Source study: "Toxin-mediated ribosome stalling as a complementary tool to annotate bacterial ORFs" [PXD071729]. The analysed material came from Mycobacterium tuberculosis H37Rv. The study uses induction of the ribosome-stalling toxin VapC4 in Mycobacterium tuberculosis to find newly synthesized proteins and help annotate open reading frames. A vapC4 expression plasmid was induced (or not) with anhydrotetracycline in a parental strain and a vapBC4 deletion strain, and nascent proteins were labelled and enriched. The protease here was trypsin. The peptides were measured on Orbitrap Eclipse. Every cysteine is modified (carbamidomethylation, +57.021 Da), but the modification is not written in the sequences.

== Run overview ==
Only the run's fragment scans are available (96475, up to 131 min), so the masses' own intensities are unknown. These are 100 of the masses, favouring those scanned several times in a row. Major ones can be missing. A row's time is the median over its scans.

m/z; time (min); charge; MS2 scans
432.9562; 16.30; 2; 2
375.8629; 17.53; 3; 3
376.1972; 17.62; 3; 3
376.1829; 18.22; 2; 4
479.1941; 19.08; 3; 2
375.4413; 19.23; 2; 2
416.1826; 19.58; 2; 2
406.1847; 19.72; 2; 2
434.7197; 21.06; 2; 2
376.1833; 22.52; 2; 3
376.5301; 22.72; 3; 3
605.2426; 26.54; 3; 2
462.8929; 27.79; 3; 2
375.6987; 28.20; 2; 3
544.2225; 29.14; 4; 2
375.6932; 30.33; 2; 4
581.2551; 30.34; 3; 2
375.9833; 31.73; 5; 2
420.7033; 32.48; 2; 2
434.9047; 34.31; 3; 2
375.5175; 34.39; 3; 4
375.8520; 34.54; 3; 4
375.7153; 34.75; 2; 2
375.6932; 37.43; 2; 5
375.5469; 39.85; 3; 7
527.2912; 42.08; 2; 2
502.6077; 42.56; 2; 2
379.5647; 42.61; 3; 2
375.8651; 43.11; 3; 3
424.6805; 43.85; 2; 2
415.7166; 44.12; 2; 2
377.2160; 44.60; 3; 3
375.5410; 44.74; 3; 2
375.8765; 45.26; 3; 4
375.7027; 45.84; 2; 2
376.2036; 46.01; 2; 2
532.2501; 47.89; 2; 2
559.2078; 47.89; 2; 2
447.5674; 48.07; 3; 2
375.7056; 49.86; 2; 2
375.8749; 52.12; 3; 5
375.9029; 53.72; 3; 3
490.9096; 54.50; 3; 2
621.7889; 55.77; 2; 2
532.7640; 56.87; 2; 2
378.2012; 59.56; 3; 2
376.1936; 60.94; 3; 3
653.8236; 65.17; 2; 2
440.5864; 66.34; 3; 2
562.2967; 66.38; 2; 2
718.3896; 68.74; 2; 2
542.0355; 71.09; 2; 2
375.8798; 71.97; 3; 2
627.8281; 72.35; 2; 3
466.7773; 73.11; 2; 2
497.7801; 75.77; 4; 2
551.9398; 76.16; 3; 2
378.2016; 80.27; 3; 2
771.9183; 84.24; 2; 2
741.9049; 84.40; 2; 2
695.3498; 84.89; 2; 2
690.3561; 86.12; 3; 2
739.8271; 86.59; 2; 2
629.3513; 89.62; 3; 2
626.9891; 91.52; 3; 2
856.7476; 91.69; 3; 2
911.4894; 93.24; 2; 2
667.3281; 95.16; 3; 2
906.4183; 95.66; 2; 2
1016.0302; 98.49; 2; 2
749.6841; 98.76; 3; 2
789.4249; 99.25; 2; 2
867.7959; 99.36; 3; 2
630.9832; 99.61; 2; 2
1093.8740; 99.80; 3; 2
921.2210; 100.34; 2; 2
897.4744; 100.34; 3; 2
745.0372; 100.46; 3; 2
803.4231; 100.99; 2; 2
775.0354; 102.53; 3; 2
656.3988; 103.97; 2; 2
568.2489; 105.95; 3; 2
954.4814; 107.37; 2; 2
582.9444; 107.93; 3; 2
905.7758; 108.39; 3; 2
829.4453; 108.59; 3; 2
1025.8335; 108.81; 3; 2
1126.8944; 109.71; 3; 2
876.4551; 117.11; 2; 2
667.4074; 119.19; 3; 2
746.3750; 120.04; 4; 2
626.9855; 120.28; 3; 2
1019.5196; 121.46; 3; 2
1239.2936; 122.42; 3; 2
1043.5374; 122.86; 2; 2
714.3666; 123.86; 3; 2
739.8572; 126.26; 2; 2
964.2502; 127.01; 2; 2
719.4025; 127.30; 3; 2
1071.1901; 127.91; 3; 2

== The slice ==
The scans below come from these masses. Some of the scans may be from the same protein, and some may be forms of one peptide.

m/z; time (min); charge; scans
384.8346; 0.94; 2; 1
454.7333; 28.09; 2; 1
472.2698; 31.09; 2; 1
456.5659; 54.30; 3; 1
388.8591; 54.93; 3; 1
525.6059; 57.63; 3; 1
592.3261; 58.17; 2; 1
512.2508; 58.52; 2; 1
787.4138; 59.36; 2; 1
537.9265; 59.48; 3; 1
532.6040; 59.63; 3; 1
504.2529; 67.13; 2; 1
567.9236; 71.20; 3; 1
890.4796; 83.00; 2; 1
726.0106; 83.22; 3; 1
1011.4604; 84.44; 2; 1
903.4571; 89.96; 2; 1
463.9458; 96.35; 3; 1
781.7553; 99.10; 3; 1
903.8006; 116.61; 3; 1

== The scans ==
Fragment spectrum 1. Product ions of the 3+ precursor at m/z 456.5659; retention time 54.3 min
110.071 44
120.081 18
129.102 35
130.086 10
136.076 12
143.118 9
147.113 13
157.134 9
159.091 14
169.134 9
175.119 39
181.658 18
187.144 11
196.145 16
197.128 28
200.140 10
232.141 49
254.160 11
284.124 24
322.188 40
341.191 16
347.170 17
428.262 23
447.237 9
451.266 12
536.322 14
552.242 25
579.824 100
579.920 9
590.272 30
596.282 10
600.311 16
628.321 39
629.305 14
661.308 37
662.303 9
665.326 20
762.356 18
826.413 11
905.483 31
Matched peaks: y1 175.119, y2 232.141, y3 347.170, y5 590.272, y6 661.308, y7 762.356, b4-H2O 451.266, immonium H 110.071, immonium W 159.091
Possible identities:
- QLLNHTAGWDGR | 99%

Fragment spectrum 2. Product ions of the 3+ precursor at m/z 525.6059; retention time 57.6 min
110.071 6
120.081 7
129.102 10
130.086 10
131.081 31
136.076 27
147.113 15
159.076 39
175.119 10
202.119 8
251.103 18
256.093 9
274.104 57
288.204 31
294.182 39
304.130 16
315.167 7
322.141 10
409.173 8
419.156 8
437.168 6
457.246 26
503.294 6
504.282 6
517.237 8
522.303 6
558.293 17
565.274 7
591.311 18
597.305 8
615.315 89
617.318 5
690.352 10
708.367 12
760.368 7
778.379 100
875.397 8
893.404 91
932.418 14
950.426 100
Matched peaks: y1 175.119, y2 288.204, y3++ 202.119, y4 504.282, y5 591.311, b2-H2O++ 120.081
Possible identities:
- QKQELDEISTN(deam)IR | 70%

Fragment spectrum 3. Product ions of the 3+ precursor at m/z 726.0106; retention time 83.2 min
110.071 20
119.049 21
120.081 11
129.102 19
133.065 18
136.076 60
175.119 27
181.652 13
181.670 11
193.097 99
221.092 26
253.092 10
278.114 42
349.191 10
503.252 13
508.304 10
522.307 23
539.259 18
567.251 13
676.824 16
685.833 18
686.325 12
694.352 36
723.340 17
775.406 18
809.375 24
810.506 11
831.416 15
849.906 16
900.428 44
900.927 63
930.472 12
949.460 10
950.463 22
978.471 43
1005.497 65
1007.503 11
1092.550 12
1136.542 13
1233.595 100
Matched peaks: y1 175.119, y4 522.307, y6 694.352, y7 809.375, y9 1005.497, y9++ 503.252, y10 1136.542, y11 1233.595, y12++ 685.833, y15++ 849.906, y16++ 900.428, y18++ 978.471, b2 221.092, b3 278.114, y12-H2O++ 676.824, a2 193.097, internal DH 253.092, immonium H 110.071, immonium F 120.081, immonium Y 136.076, y16++ 13C 900.927
Possible identities:
- GYGVTNVDHPMPVDGDTVFR | 99%

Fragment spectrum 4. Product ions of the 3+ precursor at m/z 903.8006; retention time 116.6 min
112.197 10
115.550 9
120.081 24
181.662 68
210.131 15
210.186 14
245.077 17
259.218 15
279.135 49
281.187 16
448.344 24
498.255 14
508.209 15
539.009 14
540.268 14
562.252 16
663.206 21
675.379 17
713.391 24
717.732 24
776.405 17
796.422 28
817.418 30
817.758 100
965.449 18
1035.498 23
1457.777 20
Matched peaks: nothing assigned
Possible identities: unknown

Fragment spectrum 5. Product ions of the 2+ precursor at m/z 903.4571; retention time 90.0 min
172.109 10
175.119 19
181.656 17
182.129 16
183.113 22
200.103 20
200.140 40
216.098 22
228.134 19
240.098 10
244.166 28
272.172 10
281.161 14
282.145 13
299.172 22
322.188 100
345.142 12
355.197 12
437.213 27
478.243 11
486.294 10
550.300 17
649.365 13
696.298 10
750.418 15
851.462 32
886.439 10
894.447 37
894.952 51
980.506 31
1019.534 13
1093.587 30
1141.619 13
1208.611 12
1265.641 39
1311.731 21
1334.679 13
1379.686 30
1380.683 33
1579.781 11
Matched peaks: y1 175.119, y2 322.188, y3 437.213, y4 550.300, y5 649.365, y6 750.418, y7 851.462, y8 980.506, y9 1093.587, y10 1208.611, y11 1265.641, y12 1379.686, b2 228.134, b3 299.172, b3-H2O 281.161, b3-NH3 282.145, b7-NH3 696.298, a2 200.140, p-H2O++ 894.447, p-NH3++ 894.952, internal AQ-CO 172.109, internal AQ 200.103, y12 13C 1380.683
Possible identities:
- QVAQNGDLETTVIDFR | 99%

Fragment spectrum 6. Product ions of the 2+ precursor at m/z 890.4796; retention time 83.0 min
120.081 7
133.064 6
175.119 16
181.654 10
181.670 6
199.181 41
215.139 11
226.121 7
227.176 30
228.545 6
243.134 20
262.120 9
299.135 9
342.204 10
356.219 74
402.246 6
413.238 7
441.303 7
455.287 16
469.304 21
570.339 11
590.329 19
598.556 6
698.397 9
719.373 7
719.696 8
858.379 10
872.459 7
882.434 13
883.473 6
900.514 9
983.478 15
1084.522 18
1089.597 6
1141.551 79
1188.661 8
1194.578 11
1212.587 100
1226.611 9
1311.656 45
Matched peaks: y1 175.119, y3 402.246, y5 590.329, y6 719.373, y7 882.434, y8 983.478, y9 1084.522, y10 1141.551, y11 1212.587, y12 1311.656, b2 227.176, b3 356.219, b4 469.304, y11-H2O 1194.578, a2 199.181, internal IE-CO 215.139, internal IE 243.134, internal ELV 342.204, internal ELVA 413.238, internal IELV 455.287
Possible identities:
- IIELVAGTTYESTVQR | 99%

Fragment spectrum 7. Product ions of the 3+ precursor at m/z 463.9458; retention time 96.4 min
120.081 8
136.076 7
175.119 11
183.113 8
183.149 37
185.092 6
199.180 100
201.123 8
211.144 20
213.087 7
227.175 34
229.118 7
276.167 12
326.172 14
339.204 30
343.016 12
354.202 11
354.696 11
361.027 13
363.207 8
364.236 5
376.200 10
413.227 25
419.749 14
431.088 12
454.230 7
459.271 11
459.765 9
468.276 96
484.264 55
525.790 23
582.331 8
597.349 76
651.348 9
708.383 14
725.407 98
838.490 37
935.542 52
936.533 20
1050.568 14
Matched peaks: y1 175.119, y2 276.167, y3 413.227, y4 484.264, y5 597.349, y6 725.407, y6++ 363.207, y7 838.490, y7++ 419.749, y8 935.542, y8++ 468.276, y9 1050.568, y9++ 525.790, y10++ 582.331, b2 227.175, y6-NH3 708.383, y6-H2O++ 354.202, y6-NH3++ 354.696, y8-H2O++ 459.271, y8-NH3++ 459.765, a2 199.180, internal PL-CO 183.149, internal DP-CO 185.092, internal LD-CO 201.123, internal PL 211.144, internal DP 213.087, internal LD 229.118, internal LDP 326.172, internal PLQ 339.204, internal DPLQ 454.230
Possible identities:
- LLLDPLQLAHTR | 99%

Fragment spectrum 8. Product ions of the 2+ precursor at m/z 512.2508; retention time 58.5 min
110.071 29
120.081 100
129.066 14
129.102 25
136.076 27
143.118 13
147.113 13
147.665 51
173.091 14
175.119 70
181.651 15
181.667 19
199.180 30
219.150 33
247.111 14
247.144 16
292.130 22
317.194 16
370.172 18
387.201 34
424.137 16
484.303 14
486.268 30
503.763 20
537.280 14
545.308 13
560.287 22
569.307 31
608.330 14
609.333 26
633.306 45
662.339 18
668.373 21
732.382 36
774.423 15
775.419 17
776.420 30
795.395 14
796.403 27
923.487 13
Matched peaks: y1 175.119, y3 387.201, y4 486.268, y5 633.306, y6 732.382, b3 292.130, y3-NH3 370.172, y5-CH4SO 569.307, y6-CH4SO 668.373, immonium F 120.081
Possible identities:
- SGFVM(ox)VPDR | 99%

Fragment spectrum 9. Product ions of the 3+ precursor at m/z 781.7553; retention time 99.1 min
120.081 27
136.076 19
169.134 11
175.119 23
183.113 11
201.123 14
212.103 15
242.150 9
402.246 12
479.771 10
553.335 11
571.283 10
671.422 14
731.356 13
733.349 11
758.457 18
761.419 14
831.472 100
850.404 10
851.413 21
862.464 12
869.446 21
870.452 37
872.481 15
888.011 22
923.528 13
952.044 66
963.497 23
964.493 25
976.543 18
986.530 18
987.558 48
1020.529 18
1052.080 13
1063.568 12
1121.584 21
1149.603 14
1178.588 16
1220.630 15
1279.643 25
Matched peaks: y1 175.119, y4 402.246, y7 671.422, y8 758.457, y9 872.481, y10 986.530, y11 1149.603, y12 1220.630, b5 553.335, b10 976.543, immonium F 120.081, immonium Y 136.076
Possible identities:
- LPQLTPPGTAFAYNNSGLVVAGR | 90%

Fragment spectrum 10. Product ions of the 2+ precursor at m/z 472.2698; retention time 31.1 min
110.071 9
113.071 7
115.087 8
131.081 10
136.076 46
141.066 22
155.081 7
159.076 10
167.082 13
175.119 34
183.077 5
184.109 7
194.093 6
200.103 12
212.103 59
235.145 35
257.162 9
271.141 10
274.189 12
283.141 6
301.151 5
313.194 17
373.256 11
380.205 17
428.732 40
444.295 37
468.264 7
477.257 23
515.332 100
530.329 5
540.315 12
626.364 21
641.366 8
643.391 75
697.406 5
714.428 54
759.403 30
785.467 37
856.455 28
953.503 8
Matched peaks: y1 175.119, y2 274.189, y3 373.256, y4 444.295, y5 515.332, y6 643.391, y7 714.428, y8 785.467, b2 159.076, b4 301.151, y2-NH3 257.162, y6-NH3 626.364, y7-NH3 697.406, b2-H2O 141.066, b3-H2O 212.103, b4-H2O 283.141, a2 131.081, internal AQ 200.103, internal AAQ 271.141
Possible identities:
- GTAAQAAVVR | 99%

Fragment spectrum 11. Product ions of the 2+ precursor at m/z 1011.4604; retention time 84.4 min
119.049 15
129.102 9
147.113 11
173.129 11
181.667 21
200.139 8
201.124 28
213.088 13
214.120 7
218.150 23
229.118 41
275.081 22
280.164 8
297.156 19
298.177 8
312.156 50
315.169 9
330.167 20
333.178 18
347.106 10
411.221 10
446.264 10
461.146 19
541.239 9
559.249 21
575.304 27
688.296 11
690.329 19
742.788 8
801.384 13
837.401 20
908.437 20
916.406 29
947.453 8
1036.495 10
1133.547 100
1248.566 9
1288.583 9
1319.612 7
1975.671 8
Matched peaks: y1 147.113, y2 218.150, y3 333.178, y4 446.264, y5 575.304, y6 690.329, y7 837.401, y8 908.437, y10 1036.495, y11 1133.547, y12 1248.566, y13 1319.612, b2 229.118, b3 330.167, y1-H2O 129.102, y2-H2O 200.139, y3-H2O 315.169, b3-H2O 312.156, b4-H2O 411.221, a2 201.124, internal DP 213.088, internal VN 214.120, internal NC 275.081, internal PGAA 297.156, internal NCAD 461.146, internal PGAAFD 559.249
Possible identities:
- VETVNCADPGAAFDELDAK | 99%

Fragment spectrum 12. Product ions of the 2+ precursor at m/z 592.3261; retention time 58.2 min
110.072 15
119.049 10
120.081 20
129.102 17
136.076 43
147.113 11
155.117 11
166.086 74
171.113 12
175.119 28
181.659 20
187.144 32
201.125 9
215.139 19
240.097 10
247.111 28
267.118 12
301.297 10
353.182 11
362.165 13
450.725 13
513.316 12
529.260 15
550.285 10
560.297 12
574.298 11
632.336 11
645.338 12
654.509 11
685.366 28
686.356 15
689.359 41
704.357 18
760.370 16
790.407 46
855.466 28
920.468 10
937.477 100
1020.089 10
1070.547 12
Matched peaks: y1 175.119, y4 513.316, y6 685.366, y8 855.466, y11 1070.547, b2 171.113
Possible identities:
- LGSAGLGDQPLR | 90%

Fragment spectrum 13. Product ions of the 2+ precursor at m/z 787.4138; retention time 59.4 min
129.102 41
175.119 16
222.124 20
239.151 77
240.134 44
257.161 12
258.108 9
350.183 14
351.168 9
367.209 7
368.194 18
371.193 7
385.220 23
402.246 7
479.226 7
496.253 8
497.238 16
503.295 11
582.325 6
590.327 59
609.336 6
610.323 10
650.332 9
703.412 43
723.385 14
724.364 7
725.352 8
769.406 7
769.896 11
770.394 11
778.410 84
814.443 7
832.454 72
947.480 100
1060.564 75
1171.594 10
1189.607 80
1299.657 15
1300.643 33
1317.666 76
Matched peaks: y1 175.119, y3 402.246, y4 503.295, y5 590.327, y6 703.412, y7 832.454, y8 947.480, y9 1060.564, y10 1189.607, y11 1317.666, y12++ 723.385, b2 257.161, b3 385.220, y7-H2O 814.443, y10-H2O 1171.594, y11-H2O 1299.657, y11-NH3 1300.643, y11-H2O++ 650.332, b2-H2O 239.151, b2-NH3 240.134, b3-H2O 367.209, b3-NH3 368.194, b4-H2O 496.253, b4-NH3 497.238, b5-H2O 609.336, b5-NH3 610.323, b6-H2O 724.364, b6-NH3 725.352, p-H2O++ 778.410, internal QE 258.108, internal QEL 371.193
Possible identities:
- QKQELDEISTNIR | 99%

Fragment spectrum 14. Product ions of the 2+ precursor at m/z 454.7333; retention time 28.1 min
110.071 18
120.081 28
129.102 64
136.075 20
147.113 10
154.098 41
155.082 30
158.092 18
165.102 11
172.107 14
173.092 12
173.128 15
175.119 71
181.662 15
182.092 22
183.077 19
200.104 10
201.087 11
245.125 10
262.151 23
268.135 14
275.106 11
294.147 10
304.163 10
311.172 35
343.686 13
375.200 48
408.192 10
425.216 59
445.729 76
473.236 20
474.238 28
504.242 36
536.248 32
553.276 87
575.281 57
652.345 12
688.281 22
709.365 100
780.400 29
Matched peaks: y1 175.119, y2 262.151, y3 425.216, y4 553.276, y5 652.345, y6 709.365, y7 780.400, b2 200.104, y1-NH3 158.092, y2-NH3 245.125, y3-NH3 408.192, y4-NH3 536.248, y4-H2O++ 268.135, b2-H2O 182.092, b2-NH3 183.077, a2 172.107, p-H2O++ 445.729, immonium Y 136.075
Possible identities:
- QAGVQYSR | 99%

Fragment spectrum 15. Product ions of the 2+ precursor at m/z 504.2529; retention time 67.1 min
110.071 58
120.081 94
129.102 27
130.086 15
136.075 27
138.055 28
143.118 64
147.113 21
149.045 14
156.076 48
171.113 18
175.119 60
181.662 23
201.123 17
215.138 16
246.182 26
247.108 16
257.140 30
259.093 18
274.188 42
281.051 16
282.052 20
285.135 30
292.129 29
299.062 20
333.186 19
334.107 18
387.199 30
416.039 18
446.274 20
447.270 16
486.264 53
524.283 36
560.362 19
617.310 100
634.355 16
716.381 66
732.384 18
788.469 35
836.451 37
Against scan 8, this peptide measures about 16.00 Da lighter. Recurring here: scan 8's b3, y1, y3 and y4. Shifted by that mass: scan 8's y5 to 617.310, y6 to 716.381.
Matched peaks: y1 175.119, y3 387.199, y4 486.264, y5 617.310, y6 716.381, b3 292.129, immonium F 120.081
Possible identities:
- SGFVMVPDR | 99%

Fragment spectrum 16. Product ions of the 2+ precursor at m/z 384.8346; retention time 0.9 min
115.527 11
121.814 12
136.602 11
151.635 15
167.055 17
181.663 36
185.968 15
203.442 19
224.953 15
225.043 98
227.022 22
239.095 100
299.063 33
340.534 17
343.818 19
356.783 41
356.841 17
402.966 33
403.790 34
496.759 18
Matched peaks: nothing assigned
Possible identities: no reliable match

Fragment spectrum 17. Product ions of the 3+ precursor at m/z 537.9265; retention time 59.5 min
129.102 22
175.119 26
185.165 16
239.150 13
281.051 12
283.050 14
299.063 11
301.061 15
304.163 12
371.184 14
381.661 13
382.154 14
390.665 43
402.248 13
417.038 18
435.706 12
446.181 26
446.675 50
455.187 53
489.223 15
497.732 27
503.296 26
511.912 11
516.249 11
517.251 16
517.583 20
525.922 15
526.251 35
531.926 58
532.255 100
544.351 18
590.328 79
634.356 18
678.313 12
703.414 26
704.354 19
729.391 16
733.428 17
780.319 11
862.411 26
Relative to scan 13, the neutral mass is about 37.94 Da heavier. Shared peaks include scan 13's y1, y3, y4, y5 and y6.
Matched peaks: y1 175.119, y3 402.248, y4 503.296, y5 590.328, y6 703.414, y11++ 678.313, b6 780.319, b6++ 390.665, b7++ 455.187, b2-H2O 239.150, b6-H2O++ 381.661, b6-NH3++ 382.154, b7-H2O++ 446.181, b7-NH3++ 446.675, p-H2O+++ 531.926, p-NH3+++ 532.255
Possible identities:
- QKQELDEISTNIR, carrying a calcium ion in place of two protons (+37.947 Da) at an undetermined site | 90%

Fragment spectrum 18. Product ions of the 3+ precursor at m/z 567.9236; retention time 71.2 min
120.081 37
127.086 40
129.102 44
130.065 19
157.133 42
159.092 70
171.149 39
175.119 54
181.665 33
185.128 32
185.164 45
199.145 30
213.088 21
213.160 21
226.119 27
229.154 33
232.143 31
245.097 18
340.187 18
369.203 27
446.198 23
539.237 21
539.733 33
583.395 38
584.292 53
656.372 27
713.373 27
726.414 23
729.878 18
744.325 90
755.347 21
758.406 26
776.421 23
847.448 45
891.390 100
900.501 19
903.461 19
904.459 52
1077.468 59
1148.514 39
Matched peaks: y1 175.119, y2 232.143, y3 369.203, y5 584.292, y6 744.325, y7 891.390, y7++ 446.198, y8 1077.468, y8++ 539.237, y9 1148.514, a2 127.086, internal IA-CO 157.133, internal IA 185.128, internal PD 213.088, immonium F 120.081, immonium W 159.092
Possible identities:
- GPDGNIAWFCSQHGR | 99%

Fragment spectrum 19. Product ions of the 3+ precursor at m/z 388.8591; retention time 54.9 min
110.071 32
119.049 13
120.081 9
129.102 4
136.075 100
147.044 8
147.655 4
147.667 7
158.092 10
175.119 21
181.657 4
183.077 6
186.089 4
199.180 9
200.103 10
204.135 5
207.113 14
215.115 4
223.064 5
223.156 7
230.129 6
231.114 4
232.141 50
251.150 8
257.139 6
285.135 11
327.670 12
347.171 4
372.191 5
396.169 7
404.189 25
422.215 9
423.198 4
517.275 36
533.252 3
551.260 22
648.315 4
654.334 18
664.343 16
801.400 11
Matched peaks: y1 175.119, y2 232.141, y3 347.171, y4 404.189, y5 517.275, y6 654.334, y6++ 327.670, y7 801.400, y1-NH3 158.092, y2-NH3 215.115, a2 207.113, internal AQ 200.103, internal HL-CO 223.156, internal HL 251.150, internal FH-CO 257.139, internal FH 285.135, internal HLGD 423.198, immonium H 110.071, immonium F 120.081, immonium Y 136.075
Possible identities:
- YAQFHLGDGR picked at isotope +1 | 99%

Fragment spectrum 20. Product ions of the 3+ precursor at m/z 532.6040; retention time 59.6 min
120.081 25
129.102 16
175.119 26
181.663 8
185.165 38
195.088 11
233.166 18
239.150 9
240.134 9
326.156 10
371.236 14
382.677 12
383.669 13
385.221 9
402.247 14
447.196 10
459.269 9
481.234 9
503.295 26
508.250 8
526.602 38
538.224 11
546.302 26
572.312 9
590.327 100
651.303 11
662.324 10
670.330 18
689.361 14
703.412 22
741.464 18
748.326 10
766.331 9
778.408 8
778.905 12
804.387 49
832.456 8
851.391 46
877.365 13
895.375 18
Compared with scan 13, this peptide measures about 21.98 Da heavier. Shared peaks include that scan's b3, y1, y3, y4, y5, y6 and y7.
Matched peaks: y1 175.119, y3 402.247, y4 503.295, y5 590.327, y6 703.412, y7 832.456, y11++ 670.330, b3 385.221, b6++ 382.677, y5-H2O 572.312, b2-H2O 239.150, b2-NH3 240.134, b2-H2O++ 120.081, p-H2O+++ 526.602
Possible identities:
- QKQELDEISTNIR with a sodium ion in place of a proton (+21.982 Da) (unlocalised) | 90%

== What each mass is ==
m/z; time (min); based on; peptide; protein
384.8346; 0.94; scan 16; unassigned; -
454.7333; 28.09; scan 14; QAGVQYSR; esxB
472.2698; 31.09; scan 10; GTAAQAAVVR; esxB
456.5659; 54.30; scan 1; QLLNHTAGWDGR; Possible penicillin-binding protein (P71988)
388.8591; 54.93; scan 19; YAQFHLGDGR picked at isotope +1; Possible penicillin-binding protein (P71988)
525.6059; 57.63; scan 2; QKQELDEISTN(deam)IR (uncertain); esxB, if the peptide is right
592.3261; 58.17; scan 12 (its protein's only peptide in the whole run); LGSAGLGDQPLR; recB (rests on one peptide)
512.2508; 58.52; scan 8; SGFVM(ox)VPDR; Possible penicillin-binding protein (P71988)
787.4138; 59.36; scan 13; QKQELDEISTNIR; esxB
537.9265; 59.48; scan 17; QKQELDEISTNIR + a calcium ion in place of two protons (+37.947 Da) (site open); esxB
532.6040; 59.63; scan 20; QKQELDEISTNIR + a sodium ion in place of a proton (+21.982 Da) (site open); esxB
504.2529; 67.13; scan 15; SGFVMVPDR; Possible penicillin-binding protein (P71988)
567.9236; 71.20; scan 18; GPDGNIAWFCSQHGR; Possible penicillin-binding protein (P71988)
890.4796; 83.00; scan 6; IIELVAGTTYESTVQR; Possible penicillin-binding protein (P71988)
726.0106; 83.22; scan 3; GYGVTNVDHPMPVDGDTVFR; Possible penicillin-binding protein (P71988)
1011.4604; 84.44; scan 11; VETVNCADPGAAFDELDAK; Possible penicillin-binding protein (P71988)
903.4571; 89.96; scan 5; QVAQNGDLETTVIDFR; Possible penicillin-binding protein (P71988)
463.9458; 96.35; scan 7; LLLDPLQLAHTR; Possible penicillin-binding protein (P71988)
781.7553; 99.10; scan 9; LPQLTPPGTAFAYNNSGLVVAGR; Possible penicillin-binding protein (P71988)
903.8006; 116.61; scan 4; unassigned; -

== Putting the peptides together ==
- Scans 1, 3, 5, 6, 7, 8, 9, 11, 15, 18 and 19: 10 peptides of Possible penicillin-binding protein (Rv1730c, P71988). These scans cover residues 45-63, 90-109, 159-170, 192-242, 293-302, 362-370, 429-444 and 498-512 of its 517 residues.
- Scans 10, 13, 14, 17 and 20: 3 peptides of ESAT-6-like protein EsxB (esxB, P9WNK5). These scans cover residues 48-57 and 65-85 of its 100 residues. Scan 2 may belong here too.